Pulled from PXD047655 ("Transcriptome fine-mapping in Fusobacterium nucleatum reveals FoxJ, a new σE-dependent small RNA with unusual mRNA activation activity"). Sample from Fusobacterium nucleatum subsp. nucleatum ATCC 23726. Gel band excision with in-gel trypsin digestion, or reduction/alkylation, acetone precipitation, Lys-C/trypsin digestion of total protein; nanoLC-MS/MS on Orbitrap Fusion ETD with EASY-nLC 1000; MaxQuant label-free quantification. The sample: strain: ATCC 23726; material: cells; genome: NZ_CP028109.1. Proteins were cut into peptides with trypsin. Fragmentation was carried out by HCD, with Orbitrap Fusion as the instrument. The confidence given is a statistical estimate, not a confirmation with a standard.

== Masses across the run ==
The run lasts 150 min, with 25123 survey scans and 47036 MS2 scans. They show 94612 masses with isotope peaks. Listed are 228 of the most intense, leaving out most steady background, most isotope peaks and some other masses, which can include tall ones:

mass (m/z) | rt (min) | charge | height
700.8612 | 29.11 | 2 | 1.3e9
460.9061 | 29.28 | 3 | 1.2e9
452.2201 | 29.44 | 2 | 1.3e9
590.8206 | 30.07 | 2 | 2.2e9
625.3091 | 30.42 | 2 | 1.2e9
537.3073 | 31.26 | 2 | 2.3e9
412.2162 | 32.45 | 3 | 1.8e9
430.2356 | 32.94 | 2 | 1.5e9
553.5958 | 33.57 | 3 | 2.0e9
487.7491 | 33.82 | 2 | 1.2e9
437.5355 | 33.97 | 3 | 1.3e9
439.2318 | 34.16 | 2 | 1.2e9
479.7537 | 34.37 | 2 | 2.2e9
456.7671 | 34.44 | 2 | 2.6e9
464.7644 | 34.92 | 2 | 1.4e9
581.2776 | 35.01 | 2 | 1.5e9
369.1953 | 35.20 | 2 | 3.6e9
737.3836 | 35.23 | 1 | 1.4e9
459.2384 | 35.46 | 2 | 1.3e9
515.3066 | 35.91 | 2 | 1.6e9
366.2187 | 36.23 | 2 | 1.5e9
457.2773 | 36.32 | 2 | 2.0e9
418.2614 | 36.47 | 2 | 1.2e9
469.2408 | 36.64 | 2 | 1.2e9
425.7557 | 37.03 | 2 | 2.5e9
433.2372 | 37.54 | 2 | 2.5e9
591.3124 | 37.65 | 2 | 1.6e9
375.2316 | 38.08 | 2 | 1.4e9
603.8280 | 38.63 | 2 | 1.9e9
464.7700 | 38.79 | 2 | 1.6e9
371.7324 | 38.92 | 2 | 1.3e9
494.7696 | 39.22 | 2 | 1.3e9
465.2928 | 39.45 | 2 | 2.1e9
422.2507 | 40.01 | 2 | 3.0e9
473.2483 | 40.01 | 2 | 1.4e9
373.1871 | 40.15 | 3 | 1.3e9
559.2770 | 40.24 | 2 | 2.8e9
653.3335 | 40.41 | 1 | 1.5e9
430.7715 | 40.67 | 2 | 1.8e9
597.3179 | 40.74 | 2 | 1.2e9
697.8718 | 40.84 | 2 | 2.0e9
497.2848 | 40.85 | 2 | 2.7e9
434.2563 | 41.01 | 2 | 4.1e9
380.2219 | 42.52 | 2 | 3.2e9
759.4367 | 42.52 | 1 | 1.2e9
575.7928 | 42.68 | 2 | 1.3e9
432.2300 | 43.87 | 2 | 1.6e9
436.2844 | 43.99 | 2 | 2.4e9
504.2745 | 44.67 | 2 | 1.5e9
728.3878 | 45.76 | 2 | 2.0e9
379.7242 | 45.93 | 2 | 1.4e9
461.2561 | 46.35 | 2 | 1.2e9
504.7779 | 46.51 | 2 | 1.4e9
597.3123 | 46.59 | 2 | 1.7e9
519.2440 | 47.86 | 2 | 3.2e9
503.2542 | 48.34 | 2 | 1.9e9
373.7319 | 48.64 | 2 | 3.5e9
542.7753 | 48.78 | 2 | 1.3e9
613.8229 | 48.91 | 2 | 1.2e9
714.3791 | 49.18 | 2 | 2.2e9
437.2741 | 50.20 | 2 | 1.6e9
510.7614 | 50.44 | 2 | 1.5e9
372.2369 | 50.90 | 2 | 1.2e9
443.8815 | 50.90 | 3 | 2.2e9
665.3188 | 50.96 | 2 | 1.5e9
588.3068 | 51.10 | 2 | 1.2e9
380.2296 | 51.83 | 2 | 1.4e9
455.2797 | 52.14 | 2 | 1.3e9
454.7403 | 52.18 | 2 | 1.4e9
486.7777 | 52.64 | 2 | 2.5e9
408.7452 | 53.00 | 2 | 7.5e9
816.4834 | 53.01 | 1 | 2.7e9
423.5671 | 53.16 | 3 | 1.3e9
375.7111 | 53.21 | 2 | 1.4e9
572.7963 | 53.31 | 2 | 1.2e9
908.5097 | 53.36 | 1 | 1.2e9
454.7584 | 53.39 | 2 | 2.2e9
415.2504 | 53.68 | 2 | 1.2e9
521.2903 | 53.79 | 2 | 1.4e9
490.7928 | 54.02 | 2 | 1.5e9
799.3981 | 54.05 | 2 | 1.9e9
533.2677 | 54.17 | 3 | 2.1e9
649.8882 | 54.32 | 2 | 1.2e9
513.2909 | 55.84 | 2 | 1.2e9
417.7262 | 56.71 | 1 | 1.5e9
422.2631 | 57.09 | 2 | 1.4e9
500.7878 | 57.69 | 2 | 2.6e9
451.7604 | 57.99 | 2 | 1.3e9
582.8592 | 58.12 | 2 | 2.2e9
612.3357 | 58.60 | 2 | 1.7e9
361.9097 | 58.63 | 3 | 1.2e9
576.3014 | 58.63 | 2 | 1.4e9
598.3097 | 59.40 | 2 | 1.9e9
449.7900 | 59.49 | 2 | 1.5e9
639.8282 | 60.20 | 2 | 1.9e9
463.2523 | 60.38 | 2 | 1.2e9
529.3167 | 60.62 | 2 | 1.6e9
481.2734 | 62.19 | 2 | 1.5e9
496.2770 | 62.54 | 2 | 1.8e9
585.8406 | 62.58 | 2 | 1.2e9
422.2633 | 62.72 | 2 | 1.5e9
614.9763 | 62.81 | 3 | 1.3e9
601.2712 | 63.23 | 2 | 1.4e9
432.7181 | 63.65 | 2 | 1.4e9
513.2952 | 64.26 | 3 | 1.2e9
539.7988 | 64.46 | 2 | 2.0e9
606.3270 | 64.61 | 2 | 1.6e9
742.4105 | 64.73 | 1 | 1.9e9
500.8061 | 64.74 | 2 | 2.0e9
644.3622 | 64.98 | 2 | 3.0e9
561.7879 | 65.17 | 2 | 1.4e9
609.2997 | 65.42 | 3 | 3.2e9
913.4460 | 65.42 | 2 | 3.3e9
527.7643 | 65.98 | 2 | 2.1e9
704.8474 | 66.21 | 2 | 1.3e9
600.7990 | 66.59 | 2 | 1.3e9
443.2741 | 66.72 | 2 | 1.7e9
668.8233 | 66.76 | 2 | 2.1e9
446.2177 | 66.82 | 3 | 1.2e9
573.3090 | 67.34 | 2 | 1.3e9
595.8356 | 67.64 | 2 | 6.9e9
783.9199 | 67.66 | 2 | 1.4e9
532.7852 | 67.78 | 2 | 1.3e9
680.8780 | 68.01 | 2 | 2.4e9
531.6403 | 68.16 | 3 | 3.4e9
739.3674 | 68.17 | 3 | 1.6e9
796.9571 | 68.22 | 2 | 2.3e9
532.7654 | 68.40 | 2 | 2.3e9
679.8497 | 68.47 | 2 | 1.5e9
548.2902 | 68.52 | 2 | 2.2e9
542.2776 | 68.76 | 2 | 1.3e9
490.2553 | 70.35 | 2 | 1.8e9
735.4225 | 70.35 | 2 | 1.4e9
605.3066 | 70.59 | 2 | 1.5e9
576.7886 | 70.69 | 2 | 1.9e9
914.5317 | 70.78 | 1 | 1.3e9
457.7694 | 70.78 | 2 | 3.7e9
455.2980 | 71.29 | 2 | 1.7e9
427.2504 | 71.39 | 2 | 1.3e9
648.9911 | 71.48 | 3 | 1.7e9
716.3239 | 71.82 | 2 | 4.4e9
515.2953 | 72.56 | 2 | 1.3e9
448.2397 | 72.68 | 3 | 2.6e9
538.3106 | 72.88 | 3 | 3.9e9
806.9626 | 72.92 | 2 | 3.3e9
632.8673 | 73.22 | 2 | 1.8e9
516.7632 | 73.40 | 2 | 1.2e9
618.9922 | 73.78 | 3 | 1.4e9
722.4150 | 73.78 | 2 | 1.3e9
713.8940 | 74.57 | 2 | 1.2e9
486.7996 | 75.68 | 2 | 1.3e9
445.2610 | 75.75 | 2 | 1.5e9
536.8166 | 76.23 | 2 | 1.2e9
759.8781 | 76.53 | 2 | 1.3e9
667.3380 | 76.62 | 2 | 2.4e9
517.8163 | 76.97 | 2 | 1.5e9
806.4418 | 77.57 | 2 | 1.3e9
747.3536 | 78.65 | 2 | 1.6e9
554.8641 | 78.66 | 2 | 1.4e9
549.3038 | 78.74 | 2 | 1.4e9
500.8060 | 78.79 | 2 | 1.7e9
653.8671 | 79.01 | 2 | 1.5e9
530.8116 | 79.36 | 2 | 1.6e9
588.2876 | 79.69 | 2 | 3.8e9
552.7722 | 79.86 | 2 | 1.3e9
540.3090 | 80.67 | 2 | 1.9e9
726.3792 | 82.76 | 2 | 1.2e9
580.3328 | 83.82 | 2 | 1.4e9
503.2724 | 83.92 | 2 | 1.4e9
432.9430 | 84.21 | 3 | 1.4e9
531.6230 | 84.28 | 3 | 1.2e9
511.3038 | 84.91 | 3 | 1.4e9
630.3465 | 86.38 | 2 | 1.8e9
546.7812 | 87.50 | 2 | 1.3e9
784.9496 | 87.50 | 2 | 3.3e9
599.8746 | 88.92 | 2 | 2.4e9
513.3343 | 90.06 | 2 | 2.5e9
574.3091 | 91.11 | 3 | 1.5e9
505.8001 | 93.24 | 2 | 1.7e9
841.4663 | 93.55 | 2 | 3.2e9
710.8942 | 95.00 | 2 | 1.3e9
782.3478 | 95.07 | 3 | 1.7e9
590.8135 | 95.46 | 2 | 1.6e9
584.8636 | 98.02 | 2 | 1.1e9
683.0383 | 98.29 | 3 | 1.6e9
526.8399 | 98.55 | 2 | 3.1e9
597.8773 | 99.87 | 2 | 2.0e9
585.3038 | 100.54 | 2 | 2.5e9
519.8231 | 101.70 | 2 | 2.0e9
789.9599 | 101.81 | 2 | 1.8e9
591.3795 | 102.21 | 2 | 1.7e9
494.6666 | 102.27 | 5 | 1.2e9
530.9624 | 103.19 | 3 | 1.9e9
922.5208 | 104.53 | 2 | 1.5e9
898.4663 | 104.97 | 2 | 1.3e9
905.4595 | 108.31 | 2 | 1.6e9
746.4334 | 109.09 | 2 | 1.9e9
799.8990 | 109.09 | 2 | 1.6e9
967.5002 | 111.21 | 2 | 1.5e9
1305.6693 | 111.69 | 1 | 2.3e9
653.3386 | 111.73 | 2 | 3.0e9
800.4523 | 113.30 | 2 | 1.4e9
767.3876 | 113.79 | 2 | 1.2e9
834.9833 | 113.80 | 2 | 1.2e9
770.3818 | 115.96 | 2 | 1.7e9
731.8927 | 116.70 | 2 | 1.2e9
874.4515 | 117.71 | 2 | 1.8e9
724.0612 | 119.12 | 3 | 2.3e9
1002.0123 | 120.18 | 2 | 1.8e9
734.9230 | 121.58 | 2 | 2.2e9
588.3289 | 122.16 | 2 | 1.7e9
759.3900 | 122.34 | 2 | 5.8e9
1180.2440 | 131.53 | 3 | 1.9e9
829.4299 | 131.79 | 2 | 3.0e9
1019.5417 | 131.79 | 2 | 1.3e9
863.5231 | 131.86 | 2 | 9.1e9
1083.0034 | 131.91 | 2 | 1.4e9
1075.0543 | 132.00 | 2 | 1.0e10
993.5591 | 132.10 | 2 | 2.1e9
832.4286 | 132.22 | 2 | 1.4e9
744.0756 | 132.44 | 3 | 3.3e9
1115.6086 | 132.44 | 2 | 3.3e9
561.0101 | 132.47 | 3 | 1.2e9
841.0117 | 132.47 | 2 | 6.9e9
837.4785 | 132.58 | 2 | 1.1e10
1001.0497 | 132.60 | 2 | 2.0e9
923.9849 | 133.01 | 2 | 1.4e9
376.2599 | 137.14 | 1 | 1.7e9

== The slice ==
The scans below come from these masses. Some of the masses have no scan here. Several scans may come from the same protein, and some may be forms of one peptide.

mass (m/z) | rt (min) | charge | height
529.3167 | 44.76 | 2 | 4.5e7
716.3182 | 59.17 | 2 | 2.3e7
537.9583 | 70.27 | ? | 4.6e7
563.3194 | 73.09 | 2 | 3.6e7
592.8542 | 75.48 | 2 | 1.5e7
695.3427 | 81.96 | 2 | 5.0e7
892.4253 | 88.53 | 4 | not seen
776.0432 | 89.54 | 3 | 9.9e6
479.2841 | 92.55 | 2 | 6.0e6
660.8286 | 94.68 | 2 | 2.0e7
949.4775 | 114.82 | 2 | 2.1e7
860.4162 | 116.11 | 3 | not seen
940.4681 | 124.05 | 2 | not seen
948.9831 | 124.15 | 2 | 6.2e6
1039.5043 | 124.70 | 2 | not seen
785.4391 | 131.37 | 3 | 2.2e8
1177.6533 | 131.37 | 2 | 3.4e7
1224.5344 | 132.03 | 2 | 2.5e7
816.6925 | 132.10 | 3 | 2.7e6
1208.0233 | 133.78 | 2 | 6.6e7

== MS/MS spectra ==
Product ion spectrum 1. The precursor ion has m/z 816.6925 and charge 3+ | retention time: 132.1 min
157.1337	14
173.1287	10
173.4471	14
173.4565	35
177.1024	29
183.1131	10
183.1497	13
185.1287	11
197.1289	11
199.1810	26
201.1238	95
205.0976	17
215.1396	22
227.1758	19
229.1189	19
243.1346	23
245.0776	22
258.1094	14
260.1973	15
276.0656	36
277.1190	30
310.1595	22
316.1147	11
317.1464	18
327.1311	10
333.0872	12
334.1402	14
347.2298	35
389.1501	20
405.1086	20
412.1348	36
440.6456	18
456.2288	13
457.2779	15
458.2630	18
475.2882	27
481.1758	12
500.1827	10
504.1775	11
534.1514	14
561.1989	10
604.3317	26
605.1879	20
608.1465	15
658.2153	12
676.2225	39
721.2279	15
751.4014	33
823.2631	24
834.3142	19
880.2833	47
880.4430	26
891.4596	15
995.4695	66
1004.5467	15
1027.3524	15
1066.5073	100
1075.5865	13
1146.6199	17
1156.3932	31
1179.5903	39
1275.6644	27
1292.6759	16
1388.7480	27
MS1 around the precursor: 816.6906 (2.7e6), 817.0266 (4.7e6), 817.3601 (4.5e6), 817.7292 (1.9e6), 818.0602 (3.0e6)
Proposed peptides:
1. C[+57.0215]DEEAAM[+15.9949]GFELLADEFEQSIK: 99%
Source protein: R-phenyllactate dehydratase, medium subunit (fldB, D5RC20)
Peak assignments: 260.1973 is y2 +IK; 347.2298 is y3 +S; 475.2882 is y4 +Q; 604.3317 is y5 +E; 751.4014 is y6 +F; 880.4430 is y7 +E; 995.4695 is y8 +D; 1066.5073 is y9 +A; 1179.5903 is y10 +L; 1292.6759 is y11 +L; 276.0656 is b2 +C[+57.0215]D; 405.1086 is b3 +E; 534.1514 is b4 +E; 605.1879 is b5 +A; 676.2225 is b6 +A; 823.2631 is b7 +M[+15.9949]; 880.2833 is b8 +G; 1027.3524 is b9 +F; 1156.3932 is b10 +E; 457.2779 is y4-18; 458.2630 is y4-17; 658.2153 is b6-18; 157.1337 is internal LA-28; 173.1287 is internal SI-28; 177.1024 is internal GF-28; 183.1131 is internal SI-18; 185.1287 is internal LA; 199.1810 is internal LL-28; 201.1238 is internal SI; 205.0976 is internal GF; 215.1396 is internal EL-28; 227.1758 is internal LL; 243.1346 is internal EL; 245.0776 is internal DE; 258.1094 is internal EQ; 277.1190 is internal FE; 316.1147 is internal ADE; 334.1402 is internal GFE; 481.1758 is internal M[+15.9949]GFE

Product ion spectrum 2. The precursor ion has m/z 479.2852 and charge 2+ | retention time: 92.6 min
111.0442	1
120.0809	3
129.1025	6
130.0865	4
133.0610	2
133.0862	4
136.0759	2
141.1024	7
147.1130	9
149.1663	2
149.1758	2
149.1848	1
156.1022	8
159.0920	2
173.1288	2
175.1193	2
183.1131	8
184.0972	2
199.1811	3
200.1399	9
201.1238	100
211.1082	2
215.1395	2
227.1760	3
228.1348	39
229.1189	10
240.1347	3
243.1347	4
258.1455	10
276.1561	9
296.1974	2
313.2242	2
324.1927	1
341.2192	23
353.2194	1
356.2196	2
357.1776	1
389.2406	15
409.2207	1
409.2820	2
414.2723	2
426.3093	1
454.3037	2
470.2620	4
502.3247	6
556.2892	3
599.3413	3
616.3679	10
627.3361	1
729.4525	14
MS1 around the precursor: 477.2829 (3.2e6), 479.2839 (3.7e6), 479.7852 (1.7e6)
Proposed peptides:
1. DIINILEK: 99%
Source protein: Dinuclear metal center protein, YbgI family (HMPREF0397_0657, D5RBS2)
Peak assignments: 147.1130 is y1 +K; 276.1561 is y2 +E; 389.2406 is y3 +L; 502.3247 is y4 +I; 616.3679 is y5 +N; 729.4525 is y6 +I; 229.1189 is b2 +DI; 129.1025 is y1-18; 130.0865 is y1-17; 258.1455 is y2-18; 599.3413 is y5-17; 211.1082 is b2-18; 324.1927 is b3-18; 201.1238 is a2; 199.1811 is internal II-28; 200.1399 is internal IN-28; 215.1395 is internal LE-28; 227.1760 is internal II; 228.1348 is internal IN; 243.1347 is internal LE; 341.2192 is internal IIN; 356.2196 is internal ILE; 454.3037 is internal IINI; 470.2620 is internal NILE

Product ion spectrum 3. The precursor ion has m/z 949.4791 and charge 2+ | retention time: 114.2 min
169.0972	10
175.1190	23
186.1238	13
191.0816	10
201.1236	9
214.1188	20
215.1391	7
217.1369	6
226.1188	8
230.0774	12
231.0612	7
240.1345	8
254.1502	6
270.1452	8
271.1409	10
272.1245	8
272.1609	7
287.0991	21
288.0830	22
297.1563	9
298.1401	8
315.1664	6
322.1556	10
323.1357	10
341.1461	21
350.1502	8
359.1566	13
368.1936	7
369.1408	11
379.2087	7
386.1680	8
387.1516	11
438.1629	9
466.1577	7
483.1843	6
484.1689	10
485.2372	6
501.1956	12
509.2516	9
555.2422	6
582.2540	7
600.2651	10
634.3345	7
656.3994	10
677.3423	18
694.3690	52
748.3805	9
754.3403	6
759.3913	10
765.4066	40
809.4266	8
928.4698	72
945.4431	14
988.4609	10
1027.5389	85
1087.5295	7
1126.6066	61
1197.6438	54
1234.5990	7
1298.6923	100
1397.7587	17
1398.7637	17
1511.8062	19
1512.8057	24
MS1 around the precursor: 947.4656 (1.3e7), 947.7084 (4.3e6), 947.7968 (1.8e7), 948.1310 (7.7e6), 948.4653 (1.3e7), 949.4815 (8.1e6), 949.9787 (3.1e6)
Proposed peptides:
1. DN[+0.9840]GVNVTAVVYAPAFGFR: 95%
Source protein: R-phenyllactate dehydratase, medium subunit (fldB, D5RC20)
Peak assignments: 175.1190 is y1 +R; 379.2087 is y3 +GF; 694.3690 is y6 +PAF; 765.4066 is y7 +A; 928.4698 is y8 +Y; 1027.5389 is y9 +V; 1126.6066 is y10 +V; 1197.6438 is y11 +A; 1298.6923 is y12 +T; 1397.7587 is y13 +V; 1511.8062 is y14 +N; 231.0612 is b2 +DN[+0.9840]; 288.0830 is b3 +G; 387.1516 is b4 +V; 501.1956 is b5 +N; 600.2651 is b6 +V; 509.2516 is y4-17; 677.3423 is y6-17; 748.3805 is y7-17; 369.1408 is b4-18; 483.1843 is b5-18; 484.1689 is b5-17; 582.2540 is b6-18; 754.3403 is b8-18; 359.1566 is a4; 169.0972 is internal AP; 186.1238 is internal VN-28; 201.1236 is internal VT; 214.1188 is internal VN; 240.1345 is internal APA; 254.1502 is internal VTA-18; 271.1409 is internal GVN; 272.1245 is internal N[+0.9840]GV; 272.1609 is internal VTA; 297.1563 is internal NVT-18; 315.1664 is internal NVT; 386.1680 is internal N[+0.9840]GVN; 1398.7637 is y13 M+1; 1512.8057 is y14 M+1

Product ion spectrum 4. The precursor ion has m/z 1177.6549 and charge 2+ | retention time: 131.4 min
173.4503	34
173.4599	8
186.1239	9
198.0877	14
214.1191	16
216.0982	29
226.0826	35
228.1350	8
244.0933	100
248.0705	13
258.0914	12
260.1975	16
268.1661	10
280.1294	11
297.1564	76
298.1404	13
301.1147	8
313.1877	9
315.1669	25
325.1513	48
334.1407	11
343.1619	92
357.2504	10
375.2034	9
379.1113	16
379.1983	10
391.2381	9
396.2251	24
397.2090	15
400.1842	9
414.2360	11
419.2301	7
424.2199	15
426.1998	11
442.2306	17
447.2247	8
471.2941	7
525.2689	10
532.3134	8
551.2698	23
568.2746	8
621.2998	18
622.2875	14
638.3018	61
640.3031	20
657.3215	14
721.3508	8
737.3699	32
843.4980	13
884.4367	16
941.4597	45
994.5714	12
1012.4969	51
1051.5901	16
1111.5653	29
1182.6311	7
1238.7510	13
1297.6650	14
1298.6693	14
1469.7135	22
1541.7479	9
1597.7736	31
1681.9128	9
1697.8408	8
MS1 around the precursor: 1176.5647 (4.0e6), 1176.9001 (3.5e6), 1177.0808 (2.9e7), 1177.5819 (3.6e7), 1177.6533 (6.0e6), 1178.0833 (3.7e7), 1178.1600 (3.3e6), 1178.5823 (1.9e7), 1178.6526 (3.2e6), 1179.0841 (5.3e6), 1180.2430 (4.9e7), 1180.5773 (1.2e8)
Proposed peptides:
1. ILFEGIPC[+57.0215]WPGLKPLFEPLK: 90%
Source protein: R-phenyllactate dehydratase, medium subunit (fldB, D5RC20)
Peak assignments: 260.1975 is y2 +LK; 357.2504 is y3 +P; 843.4980 is y7; 1238.7510 is y11; 1681.9128 is y14 +PC[+57.0215]W

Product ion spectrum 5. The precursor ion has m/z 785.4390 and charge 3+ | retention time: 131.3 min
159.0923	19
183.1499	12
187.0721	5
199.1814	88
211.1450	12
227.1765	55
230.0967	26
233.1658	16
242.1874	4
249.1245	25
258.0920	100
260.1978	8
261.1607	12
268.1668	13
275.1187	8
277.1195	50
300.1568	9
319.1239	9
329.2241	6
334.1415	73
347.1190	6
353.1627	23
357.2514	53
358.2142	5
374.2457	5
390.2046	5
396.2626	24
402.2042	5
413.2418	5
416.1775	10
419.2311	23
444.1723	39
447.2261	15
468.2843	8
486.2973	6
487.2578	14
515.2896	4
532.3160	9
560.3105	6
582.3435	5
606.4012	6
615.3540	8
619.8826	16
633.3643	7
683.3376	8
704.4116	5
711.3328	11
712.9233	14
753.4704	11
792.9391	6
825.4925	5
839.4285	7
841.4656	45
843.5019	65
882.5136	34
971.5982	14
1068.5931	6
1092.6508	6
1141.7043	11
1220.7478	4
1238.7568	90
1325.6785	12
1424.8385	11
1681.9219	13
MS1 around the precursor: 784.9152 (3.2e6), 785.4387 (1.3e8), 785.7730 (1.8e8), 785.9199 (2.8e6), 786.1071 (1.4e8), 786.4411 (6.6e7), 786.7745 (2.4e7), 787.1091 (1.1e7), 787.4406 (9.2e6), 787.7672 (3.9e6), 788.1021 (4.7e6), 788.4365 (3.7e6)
Same neutral mass as scan 4, at another charge and at about the same time. Shared peaks include that scan's y2, y3, y7, y11 and y14.
Proposed peptides:
1. ILFEGIPC[+57.0215]WPGLKPLFEPLK: 99%
Source protein: R-phenyllactate dehydratase, medium subunit (fldB, D5RC20)
Peak assignments: 260.1978 is y2 +LK; 357.2514 is y3 +P; 486.2973 is y4 +E; 633.3643 is y5 +F; 843.5019 is y7 +PL; 971.5982 is y8 +K; 1141.7043 is y10 +GL; 1238.7568 is y11 +P; 619.8826 is y11^2; 1424.8385 is y12 +W; 712.9233 is y12^2; 792.9391 is y13^2 +C[+57.0215]; 1681.9219 is y14 +P; 841.4656 is y14^2; 227.1765 is b2 +IL; 374.2457 is b3 +F; 560.3105 is b5 +EG; 242.1874 is y2-18; 468.2843 is y4-18; 615.3540 is y5-18; 825.4925 is y7-18; 1220.7478 is y11-18; 704.4116 is y12-17^2; 199.1814 is a2; 532.3160 is a5; 183.1499 is internal IP-28; 187.0721 is internal EG; 211.1450 is internal IP; 230.0967 is internal PC[+57.0215]-28; 233.1658 is internal LF-28; 249.1245 is internal FE-28; 258.0920 is internal PC[+57.0215]; 261.1607 is internal LF; 268.1668 is internal GIP; 277.1195 is internal FE; 300.1568 is internal EGI; 319.1239 is internal C[+57.0215]W-28; 334.1415 is internal FEG; 347.1190 is internal C[+57.0215]W; 358.2142 is internal PLF; 390.2046 is internal LFE; 396.2626 is internal PGLK; 444.1723 is internal PC[+57.0215]W; 447.2261 is internal LFEG; 487.2578 is internal PLFE; 606.4012 is internal PGLKPL; 711.3328 is internal PC[+57.0215]WPGL; 159.0923 is W immonium

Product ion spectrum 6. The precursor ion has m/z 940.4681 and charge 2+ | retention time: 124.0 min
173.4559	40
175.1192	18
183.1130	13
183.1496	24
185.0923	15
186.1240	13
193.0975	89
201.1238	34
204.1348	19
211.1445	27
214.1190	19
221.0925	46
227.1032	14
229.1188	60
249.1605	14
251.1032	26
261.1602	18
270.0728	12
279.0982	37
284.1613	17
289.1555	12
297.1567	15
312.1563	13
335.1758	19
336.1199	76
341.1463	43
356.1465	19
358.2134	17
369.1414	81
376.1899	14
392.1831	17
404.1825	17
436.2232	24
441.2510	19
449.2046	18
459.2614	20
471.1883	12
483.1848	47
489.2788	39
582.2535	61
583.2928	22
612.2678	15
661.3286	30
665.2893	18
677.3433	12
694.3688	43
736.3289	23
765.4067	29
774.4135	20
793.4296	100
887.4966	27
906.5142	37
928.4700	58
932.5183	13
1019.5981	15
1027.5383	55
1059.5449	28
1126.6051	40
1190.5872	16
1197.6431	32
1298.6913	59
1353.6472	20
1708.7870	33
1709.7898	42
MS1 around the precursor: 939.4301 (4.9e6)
Against scan 3, this peptide measures about 18.02 Da lighter. The peaks in common include that scan's y1, y6, y7, y8, y9, y10, y11 and y12. Moved by the same mass: that scan's b5 to 483.1848, b6 to 582.2535.
Proposed peptides:
1. DN[-17.0265]GVNVTAVVYAPAFGFR: 70%
2. another sequence or form: 30%
Source protein: R-phenyllactate dehydratase, medium subunit (fldB, D5RC20), if the peptide is right
Peak assignments: 175.1192 is y1 +R; 694.3688 is y6; 765.4067 is y7 +A; 928.4700 is y8 +Y; 1027.5383 is y9 +V; 1126.6051 is y10 +V; 1197.6431 is y11 +A; 1298.6913 is y12 +T; 270.0728 is b3 +DN[-17.0265]G; 369.1414 is b4 +V; 483.1848 is b5 +N; 582.2535 is b6 +V; 677.3433 is y6-17; 665.2893 is b7-18; 736.3289 is b8-18; 341.1463 is a4

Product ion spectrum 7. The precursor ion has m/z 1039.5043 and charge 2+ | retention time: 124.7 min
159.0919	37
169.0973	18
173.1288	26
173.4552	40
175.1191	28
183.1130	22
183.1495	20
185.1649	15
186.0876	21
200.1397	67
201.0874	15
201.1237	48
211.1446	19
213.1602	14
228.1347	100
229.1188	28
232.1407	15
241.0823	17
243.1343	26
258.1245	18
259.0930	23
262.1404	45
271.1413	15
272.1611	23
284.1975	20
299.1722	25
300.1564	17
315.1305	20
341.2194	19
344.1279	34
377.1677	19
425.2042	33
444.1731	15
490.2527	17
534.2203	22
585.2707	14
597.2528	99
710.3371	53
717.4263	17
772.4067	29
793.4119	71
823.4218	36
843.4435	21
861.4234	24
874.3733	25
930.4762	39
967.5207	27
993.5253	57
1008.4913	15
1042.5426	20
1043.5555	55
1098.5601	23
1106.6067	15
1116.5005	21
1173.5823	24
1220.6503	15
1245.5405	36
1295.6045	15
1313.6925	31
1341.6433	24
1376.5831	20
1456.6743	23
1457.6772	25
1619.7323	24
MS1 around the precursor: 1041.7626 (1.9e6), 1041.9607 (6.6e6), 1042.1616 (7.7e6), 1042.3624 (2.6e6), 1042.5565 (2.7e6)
Proposed peptides:
1. INAEEWDNIGLLIGDYDK: 99%
Source protein: Dinuclear metal center protein, YbgI family (HMPREF0397_0657, D5RBS2)
Peak assignments: 262.1404 is y2 +DK; 425.2042 is y3 +Y; 597.2528 is y5 +GD; 710.3371 is y6 +I; 823.4218 is y7 +L; 993.5253 is y9 +GL; 1106.6067 is y10 +I; 1220.6503 is y11 +N; 228.1347 is b2 +IN; 299.1722 is b3 +A; 200.1397 is a2; 284.1975 is internal IGL; 315.1305 is internal NAE; 444.1731 is internal NAEE; 159.0919 is W immonium
Probably mixed in: FNRDTNIFATDAVIAYVNGEIPYSADLK [z=3] - 793.4119 is y7; 861.4234 is b7; 1008.4913 is b8; 1295.6045 is b11

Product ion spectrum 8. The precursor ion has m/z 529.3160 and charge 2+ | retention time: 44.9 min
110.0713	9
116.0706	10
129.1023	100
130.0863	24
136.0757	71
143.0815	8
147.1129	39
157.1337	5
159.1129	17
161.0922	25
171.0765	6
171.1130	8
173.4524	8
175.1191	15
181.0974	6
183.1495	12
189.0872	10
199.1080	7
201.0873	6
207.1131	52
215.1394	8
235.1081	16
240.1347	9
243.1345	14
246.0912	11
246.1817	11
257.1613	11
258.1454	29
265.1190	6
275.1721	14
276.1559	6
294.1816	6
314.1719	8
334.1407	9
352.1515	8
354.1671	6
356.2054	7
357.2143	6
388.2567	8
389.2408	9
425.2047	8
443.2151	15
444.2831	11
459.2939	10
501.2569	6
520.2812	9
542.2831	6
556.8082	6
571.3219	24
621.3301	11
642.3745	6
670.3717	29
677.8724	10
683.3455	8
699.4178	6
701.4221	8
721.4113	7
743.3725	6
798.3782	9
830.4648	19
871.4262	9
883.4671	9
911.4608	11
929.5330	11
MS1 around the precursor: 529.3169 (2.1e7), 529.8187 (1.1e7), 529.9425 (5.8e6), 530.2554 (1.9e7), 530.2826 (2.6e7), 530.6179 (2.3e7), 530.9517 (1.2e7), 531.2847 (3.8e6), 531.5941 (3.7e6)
Proposed peptides:
1. KVELEAIQK: 99%
Source protein: Uncharacterized protein (HMPREF0397_1474, D5RE39)
Peak assignments: 147.1129 is y1 +K; 275.1721 is y2 +Q; 388.2567 is y3 +I; 459.2939 is y4 +A; 701.4221 is y6 +LE; 830.4648 is y7 +E; 929.5330 is y8 +V; 357.2143 is b3 +KVE; 129.1023 is y1-18; 130.0863 is y1-17; 257.1613 is y2-18; 258.1454 is y2-17; 314.1719 is internal LEA; 443.2151 is internal ELEA

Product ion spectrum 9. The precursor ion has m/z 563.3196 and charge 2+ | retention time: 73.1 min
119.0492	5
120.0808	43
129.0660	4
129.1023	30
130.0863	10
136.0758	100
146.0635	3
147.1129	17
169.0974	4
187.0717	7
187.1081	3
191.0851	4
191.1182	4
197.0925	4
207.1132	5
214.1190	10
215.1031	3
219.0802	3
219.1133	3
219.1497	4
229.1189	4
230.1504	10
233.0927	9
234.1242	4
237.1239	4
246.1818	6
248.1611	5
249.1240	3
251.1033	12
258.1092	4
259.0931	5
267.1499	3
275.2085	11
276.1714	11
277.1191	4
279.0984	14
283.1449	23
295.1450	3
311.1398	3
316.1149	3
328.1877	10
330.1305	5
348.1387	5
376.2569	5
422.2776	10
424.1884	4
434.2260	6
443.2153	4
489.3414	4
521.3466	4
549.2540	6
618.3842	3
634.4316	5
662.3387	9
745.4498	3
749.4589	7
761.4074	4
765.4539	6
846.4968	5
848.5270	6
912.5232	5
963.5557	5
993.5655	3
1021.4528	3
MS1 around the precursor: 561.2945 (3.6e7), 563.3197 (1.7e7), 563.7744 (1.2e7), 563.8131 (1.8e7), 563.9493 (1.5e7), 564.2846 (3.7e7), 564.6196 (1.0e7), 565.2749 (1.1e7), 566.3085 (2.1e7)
Proposed peptides:
1. VNFFEITKK: 99%
Source protein: ATPase AAA-type core domain-containing protein (HMPREF0397_0949, D5RCL4)
Peak assignments: 147.1129 is y1 +K; 275.2085 is y2 +K; 376.2569 is y3 +T; 489.3414 is y4 +I; 618.3842 is y5 +E; 765.4539 is y6 +F; 912.5232 is y7 +F; 214.1190 is b2 +VN; 129.1023 is y1-18; 130.0863 is y1-17; 197.0925 is b2-17; 424.1884 is internal FFE; 120.0808 is F immonium
Probably mixed in: YDVDLVFKK [z=2] - 279.0984 is b2; 422.2776 is y3; 521.3466 is y4; 634.4316 is y5; 749.4589 is y6; 848.5270 is y7; 963.5557 is y8

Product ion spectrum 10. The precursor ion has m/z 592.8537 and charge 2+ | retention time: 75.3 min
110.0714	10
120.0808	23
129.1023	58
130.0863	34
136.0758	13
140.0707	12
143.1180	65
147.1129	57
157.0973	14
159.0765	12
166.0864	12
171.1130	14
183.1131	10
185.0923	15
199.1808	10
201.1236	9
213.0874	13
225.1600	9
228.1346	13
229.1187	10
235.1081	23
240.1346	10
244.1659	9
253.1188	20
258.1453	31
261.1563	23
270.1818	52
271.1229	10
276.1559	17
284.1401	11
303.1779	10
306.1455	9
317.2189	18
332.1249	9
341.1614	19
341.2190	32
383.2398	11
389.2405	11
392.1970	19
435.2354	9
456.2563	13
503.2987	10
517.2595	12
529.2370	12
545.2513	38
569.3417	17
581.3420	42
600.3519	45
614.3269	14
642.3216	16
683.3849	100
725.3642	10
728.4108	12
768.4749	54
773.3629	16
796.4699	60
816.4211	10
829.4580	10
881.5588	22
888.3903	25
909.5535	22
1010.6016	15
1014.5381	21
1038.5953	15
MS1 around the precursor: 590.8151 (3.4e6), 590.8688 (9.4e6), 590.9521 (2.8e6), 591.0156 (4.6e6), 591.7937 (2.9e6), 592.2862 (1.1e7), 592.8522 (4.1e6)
Compared with scan 2, this peptide measures about 227.14 Da heavier. Recurring here: scan 2's y1, y2 and y3. Moved by the same mass: scan 2's b2 to 456.2563 (b4 here).
Proposed peptides:
1. ARDIINILEK: 99%
Source protein: Dinuclear metal center protein, YbgI family (HMPREF0397_0657, D5RBS2)
Peak assignments: 147.1129 is y1 +K; 276.1559 is y2 +E; 389.2405 is y3 +L; 456.2563 is b4; 569.3417 is b5 +I; 683.3849 is b6 +N; 796.4699 is b7 +I; 909.5535 is b8 +L; 1038.5953 is b9 +E; 129.1023 is y1-18; 130.0863 is y1-17; 258.1453 is y2-18; 768.4749 is a7; 881.5588 is a8; 1010.6016 is a9; 341.2190 is internal IIN

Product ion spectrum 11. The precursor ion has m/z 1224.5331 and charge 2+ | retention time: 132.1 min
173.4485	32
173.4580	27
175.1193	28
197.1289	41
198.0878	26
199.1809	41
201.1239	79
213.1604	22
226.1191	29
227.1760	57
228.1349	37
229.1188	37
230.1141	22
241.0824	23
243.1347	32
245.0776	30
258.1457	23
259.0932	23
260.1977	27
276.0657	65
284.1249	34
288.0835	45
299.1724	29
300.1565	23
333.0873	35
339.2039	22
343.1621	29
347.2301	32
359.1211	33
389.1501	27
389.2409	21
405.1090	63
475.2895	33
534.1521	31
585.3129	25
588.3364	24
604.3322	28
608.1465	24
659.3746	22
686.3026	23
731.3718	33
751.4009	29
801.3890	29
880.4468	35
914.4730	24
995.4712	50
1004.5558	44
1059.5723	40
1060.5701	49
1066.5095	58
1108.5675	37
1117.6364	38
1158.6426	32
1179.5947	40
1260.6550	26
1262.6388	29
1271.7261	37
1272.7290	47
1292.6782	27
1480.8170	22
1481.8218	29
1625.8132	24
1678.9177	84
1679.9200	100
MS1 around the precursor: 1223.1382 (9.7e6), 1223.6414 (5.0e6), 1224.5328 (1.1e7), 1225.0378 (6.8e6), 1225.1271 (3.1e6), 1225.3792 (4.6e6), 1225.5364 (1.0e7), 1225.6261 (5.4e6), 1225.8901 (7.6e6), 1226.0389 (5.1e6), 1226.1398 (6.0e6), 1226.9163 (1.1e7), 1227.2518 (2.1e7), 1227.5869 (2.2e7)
The same neutral mass as scan 1, at another charge and at about the same time. Shared peaks include that scan's y4, y5, y6, y7, y8, y9, y10 and y11.
Proposed peptides:
1. C[+57.0215]DEEAAM[+15.9949]GFELLADEFEQSIK: 99%
Source protein: R-phenyllactate dehydratase, medium subunit (fldB, D5RC20)
Peak assignments: 260.1977 is y2 +IK; 347.2301 is y3 +S; 475.2895 is y4 +Q; 604.3322 is y5 +E; 751.4009 is y6 +F; 880.4468 is y7 +E; 995.4712 is y8 +D; 1066.5095 is y9 +A; 1179.5947 is y10 +L; 1292.6782 is y11 +L; 1625.8132 is y14 +GFE; 276.0657 is b2 +C[+57.0215]D; 405.1090 is b3 +E; 534.1521 is b4 +E; 300.1565 is internal LAD

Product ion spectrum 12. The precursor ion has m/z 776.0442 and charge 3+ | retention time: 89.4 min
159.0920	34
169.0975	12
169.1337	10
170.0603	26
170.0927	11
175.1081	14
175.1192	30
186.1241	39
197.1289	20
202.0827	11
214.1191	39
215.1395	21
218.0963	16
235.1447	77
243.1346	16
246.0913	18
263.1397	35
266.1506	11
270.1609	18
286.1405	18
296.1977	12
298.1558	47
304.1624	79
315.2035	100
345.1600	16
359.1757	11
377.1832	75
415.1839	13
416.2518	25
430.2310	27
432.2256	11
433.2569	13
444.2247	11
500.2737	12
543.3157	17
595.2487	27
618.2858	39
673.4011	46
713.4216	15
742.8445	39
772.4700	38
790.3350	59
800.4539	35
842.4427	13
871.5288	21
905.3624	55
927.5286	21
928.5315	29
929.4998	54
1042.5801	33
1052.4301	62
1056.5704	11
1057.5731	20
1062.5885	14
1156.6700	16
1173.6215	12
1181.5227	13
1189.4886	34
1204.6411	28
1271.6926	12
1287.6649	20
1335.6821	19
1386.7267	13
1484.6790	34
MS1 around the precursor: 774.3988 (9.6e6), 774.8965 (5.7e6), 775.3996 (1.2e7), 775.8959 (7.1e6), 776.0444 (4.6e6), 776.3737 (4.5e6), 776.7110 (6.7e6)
Proposed peptides:
1. WKEDLGIPVVHFDGDQADER: 90%
Source protein: R-phenyllactate dehydratase, medium subunit (fldB, D5RC20)
Peak assignments: 175.1192 is y1 +R; 304.1624 is y2 +E; 618.2858 is y5 +QAD; 790.3350 is y7 +GD; 905.3624 is y8 +D; 1052.4301 is y9 +F; 1189.4886 is y10 +H; 595.2487 is y10^2; 1484.6790 is y13 +PVV; 742.8445 is y13^2; 444.2247 is b3 +WKE; 842.4427 is b7; 298.1558 is b2-17; 286.1405 is internal DLG; 296.1977 is internal PVV; 415.1839 is internal EDLG; 433.2569 is internal PVVH; 159.0920 is W immonium
Probably mixed in: YVNMIESGIIDPAK [z=2] - 263.1397 is b2; 315.2035 is y3; 377.1832 is b3; 430.2310 is y4; 543.3157 is y5; 713.4216 is y7; 800.4539 is y8; 929.4998 is y9; 1042.5801 is y10; 1173.6215 is y11; 1287.6649 is y12; 1386.7267 is y13

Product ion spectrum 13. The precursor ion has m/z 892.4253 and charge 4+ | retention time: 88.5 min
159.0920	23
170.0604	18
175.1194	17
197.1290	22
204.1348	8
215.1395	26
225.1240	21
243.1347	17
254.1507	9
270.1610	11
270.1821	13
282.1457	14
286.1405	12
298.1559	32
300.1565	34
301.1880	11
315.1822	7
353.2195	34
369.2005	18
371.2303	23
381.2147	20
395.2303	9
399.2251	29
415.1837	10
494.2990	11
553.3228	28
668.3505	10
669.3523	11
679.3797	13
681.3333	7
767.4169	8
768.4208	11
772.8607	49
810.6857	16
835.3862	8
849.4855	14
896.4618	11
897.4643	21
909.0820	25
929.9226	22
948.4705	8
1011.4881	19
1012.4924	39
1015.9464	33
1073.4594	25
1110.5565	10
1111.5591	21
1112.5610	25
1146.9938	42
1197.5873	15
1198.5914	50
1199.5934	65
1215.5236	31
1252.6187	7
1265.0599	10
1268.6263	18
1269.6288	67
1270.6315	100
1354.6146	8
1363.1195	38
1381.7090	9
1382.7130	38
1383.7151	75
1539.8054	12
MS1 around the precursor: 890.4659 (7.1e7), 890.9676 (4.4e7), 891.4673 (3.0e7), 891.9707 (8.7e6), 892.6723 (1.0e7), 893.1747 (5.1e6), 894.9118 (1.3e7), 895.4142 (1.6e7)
Relative to scan 12, the neutral mass is about 1240.56 Da heavier. Recurring here: scan 12's y1. Shifted by that mass, divided by the ion's charge: that scan's y10^2 to 1215.5236 (y20^2 here), y13^2 to 1363.1195 (y23^2 here).
Proposed peptides:
1. WKEDLGIPVVHFDGDQADERNFSTEQYNTR: 90%
Source protein: R-phenyllactate dehydratase, medium subunit (fldB, D5RC20)
Peak assignments: 175.1194 is y1 +R; 681.3333 is y5; 772.8607 is y12^2; 929.9226 is y15^2 +QAD; 1015.9464 is y17^2 +GD; 1073.4594 is y18^2 +D; 1146.9938 is y19^2 +F; 1215.5236 is y20^2 +H; 810.6857 is y20^3; 1265.0599 is y21^2 +V; 1363.1195 is y23^2 +PV; 909.0820 is y23^3; 315.1822 is b2 +WK; 1354.6146 is y23-17^2; 298.1559 is b2-17; 286.1405 is internal DLG; 399.2251 is internal DLGI; 415.1837 is internal EDLG; 159.0920 is W immonium

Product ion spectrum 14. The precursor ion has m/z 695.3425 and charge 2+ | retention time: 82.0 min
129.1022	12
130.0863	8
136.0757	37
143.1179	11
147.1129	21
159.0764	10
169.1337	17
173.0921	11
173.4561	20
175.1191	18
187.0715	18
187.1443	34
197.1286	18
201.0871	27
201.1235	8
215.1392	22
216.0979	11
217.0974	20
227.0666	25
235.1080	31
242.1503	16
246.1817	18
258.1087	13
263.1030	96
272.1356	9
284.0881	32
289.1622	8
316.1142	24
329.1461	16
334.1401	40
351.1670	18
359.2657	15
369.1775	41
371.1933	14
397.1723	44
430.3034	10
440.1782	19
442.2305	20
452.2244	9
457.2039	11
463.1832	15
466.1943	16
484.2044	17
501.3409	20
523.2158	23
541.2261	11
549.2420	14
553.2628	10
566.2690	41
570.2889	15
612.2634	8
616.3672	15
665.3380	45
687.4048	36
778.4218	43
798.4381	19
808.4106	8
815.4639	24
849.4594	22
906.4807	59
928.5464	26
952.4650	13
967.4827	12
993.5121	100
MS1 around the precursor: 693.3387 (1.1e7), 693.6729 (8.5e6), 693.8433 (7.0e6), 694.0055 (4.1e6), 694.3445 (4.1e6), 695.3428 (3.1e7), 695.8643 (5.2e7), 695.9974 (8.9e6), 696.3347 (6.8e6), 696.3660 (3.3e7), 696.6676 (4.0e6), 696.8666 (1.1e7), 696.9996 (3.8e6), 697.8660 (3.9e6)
Proposed peptides:
1. EN[-17.0265]GISGALVNYNR: 70%
2. another sequence or form: 30%
Source protein: R-phenyllactate dehydratase, medium subunit (fldB, D5RC20), if the peptide is right
Peak assignments: 175.1191 is y1 +R; 289.1622 is y2 +N; 452.2244 is y3 +Y; 566.2690 is y4 +N; 665.3380 is y5 +V; 778.4218 is y6 +L; 849.4594 is y7 +A; 906.4807 is y8 +G; 993.5121 is y9 +S; 227.0666 is b2 +EN[-17.0265]; 284.0881 is b3 +G; 397.1723 is b4 +I; 484.2044 is b5 +S; 541.2261 is b6 +G; 612.2634 is b7 +A; 272.1356 is y2-17; 549.2420 is y4-17; 466.1943 is b5-18; 523.2158 is b6-18; 369.1775 is a4; 216.0979 is internal SGA; 242.1503 is internal GAL; 136.0757 is Y immonium

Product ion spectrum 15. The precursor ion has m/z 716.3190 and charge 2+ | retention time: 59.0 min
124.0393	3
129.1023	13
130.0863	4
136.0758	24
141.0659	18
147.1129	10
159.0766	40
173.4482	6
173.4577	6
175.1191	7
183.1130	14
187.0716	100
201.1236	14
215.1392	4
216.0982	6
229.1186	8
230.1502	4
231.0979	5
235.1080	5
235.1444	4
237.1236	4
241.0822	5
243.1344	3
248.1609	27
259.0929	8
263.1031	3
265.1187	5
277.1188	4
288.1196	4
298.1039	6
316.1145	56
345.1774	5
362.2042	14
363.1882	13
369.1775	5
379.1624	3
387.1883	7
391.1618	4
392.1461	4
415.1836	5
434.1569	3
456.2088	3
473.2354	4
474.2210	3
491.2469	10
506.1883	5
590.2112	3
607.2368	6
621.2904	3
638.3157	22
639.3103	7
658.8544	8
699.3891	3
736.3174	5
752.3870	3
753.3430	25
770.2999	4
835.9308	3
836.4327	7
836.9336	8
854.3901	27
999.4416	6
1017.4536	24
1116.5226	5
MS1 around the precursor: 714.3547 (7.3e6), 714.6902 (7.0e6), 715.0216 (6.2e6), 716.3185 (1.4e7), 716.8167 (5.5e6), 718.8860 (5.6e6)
Proposed peptides:
1. GEEVYTN[+0.9840]FENTK: 98%
Source protein: R-phenyllactate dehydratase, medium subunit (fldB, D5RC20)
Peak assignments: 147.1129 is y1 +K; 248.1609 is y2 +T; 362.2042 is y3 +N; 491.2469 is y4 +E; 638.3157 is y5 +F; 753.3430 is y6 +N[+0.9840]; 854.3901 is y7 +T; 1017.4536 is y8 +Y; 1116.5226 is y9 +V; 187.0716 is b2 +GE; 316.1145 is b3 +E; 415.1836 is b4 +V; 129.1023 is y1-18; 130.0863 is y1-17; 230.1502 is y2-18; 345.1774 is y3-17; 473.2354 is y4-18; 474.2210 is y4-17; 621.2904 is y5-17; 736.3174 is y6-17; 999.4416 is y8-18; 298.1039 is b3-18; 159.0766 is a2; 288.1196 is a3; 387.1883 is a4; 201.1236 is internal EV-28; 216.0982 is internal NT; 229.1186 is internal EV; 231.0979 is internal EE-28; 235.1080 is internal N[+0.9840]F-28; 237.1236 is internal YT-28; 241.0822 is internal EE-18; 259.0929 is internal EE; 263.1031 is internal N[+0.9840]F; 265.1187 is internal YT; 277.1188 is internal FE; 391.1618 is internal FEN; 392.1461 is internal N[+0.9840]FE; 506.1883 is internal N[+0.9840]FEN; 136.0758 is Y immonium

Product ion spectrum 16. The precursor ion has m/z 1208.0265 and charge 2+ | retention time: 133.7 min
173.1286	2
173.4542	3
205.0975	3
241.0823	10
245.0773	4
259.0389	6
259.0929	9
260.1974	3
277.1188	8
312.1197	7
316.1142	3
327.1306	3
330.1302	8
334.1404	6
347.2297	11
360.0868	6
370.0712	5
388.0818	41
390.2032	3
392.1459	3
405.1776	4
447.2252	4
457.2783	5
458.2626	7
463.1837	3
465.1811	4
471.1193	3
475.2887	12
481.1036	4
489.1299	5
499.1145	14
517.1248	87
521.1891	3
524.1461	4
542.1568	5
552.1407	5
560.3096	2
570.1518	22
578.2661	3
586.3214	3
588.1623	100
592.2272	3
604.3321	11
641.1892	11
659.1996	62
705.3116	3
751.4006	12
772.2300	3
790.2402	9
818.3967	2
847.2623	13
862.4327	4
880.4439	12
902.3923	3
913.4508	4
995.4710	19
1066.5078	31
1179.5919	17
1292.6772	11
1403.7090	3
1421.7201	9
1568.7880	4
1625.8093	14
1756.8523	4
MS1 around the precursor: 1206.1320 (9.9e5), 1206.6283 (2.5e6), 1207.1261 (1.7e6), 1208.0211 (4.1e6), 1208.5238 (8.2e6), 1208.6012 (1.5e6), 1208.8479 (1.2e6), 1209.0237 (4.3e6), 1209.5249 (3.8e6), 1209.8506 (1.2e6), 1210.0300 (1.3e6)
Compared with scan 11, this peptide measures about 33.01 Da lighter. Recurring here: that scan's y5, y6, y7, y8, y9, y10, y11 and y14.
Proposed peptides:
1. C[+39.9949]DEEAAMGFELLADEFEQSIK: 75%
2. another sequence or form: 25%
Source protein: R-phenyllactate dehydratase, medium subunit (fldB, D5RC20), if the peptide is right
Peak assignments: 260.1974 is y2 +IK; 347.2297 is y3 +S; 475.2887 is y4 +Q; 604.3321 is y5 +E; 751.4006 is y6 +F; 880.4439 is y7 +E; 995.4710 is y8 +D; 1066.5078 is y9 +A; 1179.5919 is y10 +L; 1292.6772 is y11 +L; 1421.7201 is y12 +E; 1568.7880 is y13 +F; 1625.8093 is y14 +G; 1756.8523 is y15 +M; 259.0389 is b2 +C[+39.9949]D; 388.0818 is b3 +E; 517.1248 is b4 +E; 588.1623 is b5 +A; 659.1996 is b6 +A; 790.2402 is b7 +M; 847.2623 is b8 +G; 457.2783 is y4-18; 458.2626 is y4-17; 586.3214 is y5-18; 862.4327 is y7-18; 1403.7090 is y12-18; 370.0712 is b3-18; 499.1145 is b4-18; 570.1518 is b5-18; 641.1892 is b6-18; 772.2300 is b7-18; 360.0868 is a3; 489.1299 is a4; 205.0975 is internal GF; 241.0823 is internal EE-18; 245.0773 is internal DE; 259.0929 is internal EE; 277.1188 is internal FE; 312.1197 is internal EEA-18; 316.1142 is internal ADE; 330.1302 is internal EEA; 334.1404 is internal GFE; 390.2032 is internal FEL; 392.1459 is internal DEF; 405.1776 is internal FEQ; 447.2252 is internal GFEL; 463.1837 is internal ADEF; 465.1811 is internal MGFE; 521.1891 is internal DEFE

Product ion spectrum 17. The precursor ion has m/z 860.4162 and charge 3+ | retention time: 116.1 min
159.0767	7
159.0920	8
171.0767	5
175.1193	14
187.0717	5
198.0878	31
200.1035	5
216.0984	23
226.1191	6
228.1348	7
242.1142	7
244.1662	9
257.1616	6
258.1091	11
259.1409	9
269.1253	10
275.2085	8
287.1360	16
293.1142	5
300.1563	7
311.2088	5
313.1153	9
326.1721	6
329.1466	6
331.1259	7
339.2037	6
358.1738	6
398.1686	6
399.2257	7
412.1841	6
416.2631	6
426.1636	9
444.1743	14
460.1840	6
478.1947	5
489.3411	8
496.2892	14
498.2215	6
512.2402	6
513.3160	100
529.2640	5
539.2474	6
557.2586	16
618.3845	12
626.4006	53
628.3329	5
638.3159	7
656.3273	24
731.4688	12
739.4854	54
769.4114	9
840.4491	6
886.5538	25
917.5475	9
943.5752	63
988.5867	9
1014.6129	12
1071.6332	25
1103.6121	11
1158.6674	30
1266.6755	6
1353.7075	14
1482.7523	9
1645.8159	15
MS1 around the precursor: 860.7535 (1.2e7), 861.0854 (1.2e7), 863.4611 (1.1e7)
Proposed peptides:
1. ASGAAFDNTVYESYDAWIETIKK: 99%
Source protein: Uncharacterized protein (HMPREF0397_1474, D5RE39)
Peak assignments: 275.2085 is y2 +KK; 489.3411 is y4 +TI; 618.3845 is y5 +E; 731.4688 is y6 +I; 917.5475 is y7 +W; 988.5867 is y8 +A; 1103.6121 is y9 +D; 1266.6755 is y10 +Y; 1353.7075 is y11 +S; 1482.7523 is y12 +E; 1645.8159 is y13 +Y; 159.0767 is b2 +AS; 216.0984 is b3 +G; 287.1360 is b4 +A; 358.1738 is b5 +A; 198.0878 is b3-18; 269.1253 is b4-18; 259.1409 is a4; 200.1035 is internal GAA; 313.1153 is internal DNT-18; 331.1259 is internal DNT; 478.1947 is internal FDNT; 159.0920 is W immonium

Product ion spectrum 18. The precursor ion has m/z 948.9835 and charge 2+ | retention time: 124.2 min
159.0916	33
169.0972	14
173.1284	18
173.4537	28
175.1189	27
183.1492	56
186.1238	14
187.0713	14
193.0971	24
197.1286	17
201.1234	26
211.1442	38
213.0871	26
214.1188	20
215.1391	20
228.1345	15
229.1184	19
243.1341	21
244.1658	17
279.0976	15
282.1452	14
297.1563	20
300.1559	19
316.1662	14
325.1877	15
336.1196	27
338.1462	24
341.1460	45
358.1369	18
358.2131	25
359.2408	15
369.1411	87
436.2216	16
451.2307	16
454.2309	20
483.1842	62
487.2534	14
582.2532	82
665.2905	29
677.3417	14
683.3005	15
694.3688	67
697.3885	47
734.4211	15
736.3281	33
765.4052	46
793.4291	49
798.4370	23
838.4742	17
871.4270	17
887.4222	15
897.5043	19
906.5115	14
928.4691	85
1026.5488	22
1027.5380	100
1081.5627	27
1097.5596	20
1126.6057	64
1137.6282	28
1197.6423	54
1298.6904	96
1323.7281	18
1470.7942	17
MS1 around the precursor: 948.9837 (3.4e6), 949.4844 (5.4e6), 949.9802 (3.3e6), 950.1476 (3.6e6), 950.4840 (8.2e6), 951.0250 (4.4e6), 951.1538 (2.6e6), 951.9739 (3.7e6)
Relative to scan 3, this peptide measures about 0.99 Da lighter. Shared peaks include scan 3's y1, y6, y7, y8, y9, y10, y11 and y12.
Proposed peptides:
1. DNGVNVTAVVYAPAFGFR: 90%
Source protein: R-phenyllactate dehydratase, medium subunit (fldB, D5RC20)
Peak assignments: 175.1189 is y1 +R; 694.3688 is y6; 765.4052 is y7 +A; 928.4691 is y8 +Y; 1027.5380 is y9 +V; 1126.6057 is y10 +V; 1197.6423 is y11 +A; 1298.6904 is y12 +T; 677.3417 is y6-17; 369.1411 is b4-17; 483.1842 is b5-17; 582.2532 is b6-17; 683.3005 is b7-17; 169.0972 is internal AP; 173.1284 is internal VT-28; 186.1238 is internal VN-28; 201.1234 is internal VT; 214.1188 is internal VN; 316.1662 is internal PAF

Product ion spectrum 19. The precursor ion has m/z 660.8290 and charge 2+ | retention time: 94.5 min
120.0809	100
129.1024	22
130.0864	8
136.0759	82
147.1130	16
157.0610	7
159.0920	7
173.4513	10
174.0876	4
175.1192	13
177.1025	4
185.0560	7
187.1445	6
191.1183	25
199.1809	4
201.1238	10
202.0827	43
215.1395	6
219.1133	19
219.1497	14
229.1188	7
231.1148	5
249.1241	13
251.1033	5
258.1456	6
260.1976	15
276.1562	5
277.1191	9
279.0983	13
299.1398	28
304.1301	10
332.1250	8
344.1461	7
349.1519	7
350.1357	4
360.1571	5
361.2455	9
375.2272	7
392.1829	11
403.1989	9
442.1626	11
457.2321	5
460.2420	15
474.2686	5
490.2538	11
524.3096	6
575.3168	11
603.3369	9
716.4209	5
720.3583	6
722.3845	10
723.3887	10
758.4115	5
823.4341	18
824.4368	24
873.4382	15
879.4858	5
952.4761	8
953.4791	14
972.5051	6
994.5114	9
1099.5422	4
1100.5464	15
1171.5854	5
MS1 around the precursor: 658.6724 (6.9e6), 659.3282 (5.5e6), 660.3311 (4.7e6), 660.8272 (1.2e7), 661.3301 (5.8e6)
Proposed peptides:
1. SNFVDSFYTLK: 99%
Source protein: ATPase AAA-type core domain-containing protein (HMPREF0397_0949, D5RCL4)
Peak assignments: 147.1130 is y1 +K; 260.1976 is y2 +L; 361.2455 is y3 +T; 524.3096 is y4 +Y; 758.4115 is y6 +SF; 873.4382 is y7 +D; 972.5051 is y8 +V; 202.0827 is b2 +SN; 349.1519 is b3 +F; 129.1024 is y1-18; 130.0864 is y1-17; 185.0560 is b2-17; 332.1250 is b3-17; 174.0876 is a2; 187.1445 is internal TL-28; 215.1395 is internal TL; 350.1357 is internal DSF; 120.0809 is F immonium; 136.0759 is Y immonium

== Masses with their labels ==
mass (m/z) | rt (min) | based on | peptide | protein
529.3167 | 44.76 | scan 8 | KVELEAIQK | Uncharacterized protein (D5RE39)
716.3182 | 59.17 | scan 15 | GEEVYTN[+0.9840]FENTK | fldB
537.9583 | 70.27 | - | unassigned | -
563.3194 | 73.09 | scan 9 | VNFFEITKK | ATPase AAA-type core domain-containing protein (D5RCL4)
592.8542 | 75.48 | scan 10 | ARDIINILEK | Dinuclear metal center protein, YbgI family (D5RBS2)
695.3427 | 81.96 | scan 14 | EN[-17.0265]GISGALVNYNR (uncertain) | fldB, if the peptide is right
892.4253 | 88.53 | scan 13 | WKEDLGIPVVHFDGDQADERNFSTEQYNTR | fldB
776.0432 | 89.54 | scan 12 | WKEDLGIPVVHFDGDQADER | fldB
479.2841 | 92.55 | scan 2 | DIINILEK | Dinuclear metal center protein, YbgI family (D5RBS2)
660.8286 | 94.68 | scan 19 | SNFVDSFYTLK | ATPase AAA-type core domain-containing protein (D5RCL4)
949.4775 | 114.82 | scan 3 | DN[+0.9840]GVNVTAVVYAPAFGFR | fldB
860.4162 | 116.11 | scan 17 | ASGAAFDNTVYESYDAWIETIKK | Uncharacterized protein (D5RE39)
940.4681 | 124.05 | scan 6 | DN[-17.0265]GVNVTAVVYAPAFGFR (uncertain) | fldB, if the peptide is right
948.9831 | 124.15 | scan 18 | DNGVNVTAVVYAPAFGFR | fldB
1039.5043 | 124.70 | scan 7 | INAEEWDNIGLLIGDYDK | Dinuclear metal center protein, YbgI family (D5RBS2)
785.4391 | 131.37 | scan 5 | ILFEGIPC[+57.0215]WPGLKPLFEPLK | fldB
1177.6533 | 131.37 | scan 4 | ILFEGIPC[+57.0215]WPGLKPLFEPLK | fldB
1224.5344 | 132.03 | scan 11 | C[+57.0215]DEEAAM[+15.9949]GFELLADEFEQSIK | fldB
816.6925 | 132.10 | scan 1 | C[+57.0215]DEEAAM[+15.9949]GFELLADEFEQSIK | fldB
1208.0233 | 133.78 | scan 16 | C[+39.9949]DEEAAMGFELLADEFEQSIK (uncertain) | fldB, if the peptide is right

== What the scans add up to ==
- Scans 1, 3, 4, 5, 11, 12, 13, 15 and 18: 6 peptides of R-phenyllactate dehydratase, medium subunit (fldB, D5RC20). These scans cover residues 240-260, 274-311, 372-401 and 420-431 of its 442 residues. Scans 6, 14 and 16 may belong here too.
- Scans 2, 7 and 10: 3 peptides of Dinuclear metal center protein, YbgI family (HMPREF0397_0657, D5RBS2). These scans cover residues 3-12 and 17-34 of its 258 residues.
- Scans 8 and 17: 2 peptides of Uncharacterized protein (HMPREF0397_1474, D5RE39). These scans cover residues 51-73 and 89-97 of its 100 residues.
- Scans 9 and 19: 2 peptides of ATPase AAA-type core domain-containing protein (HMPREF0397_0949, D5RCL4). These scans cover residues 42-52 and 155-163 of its 441 residues.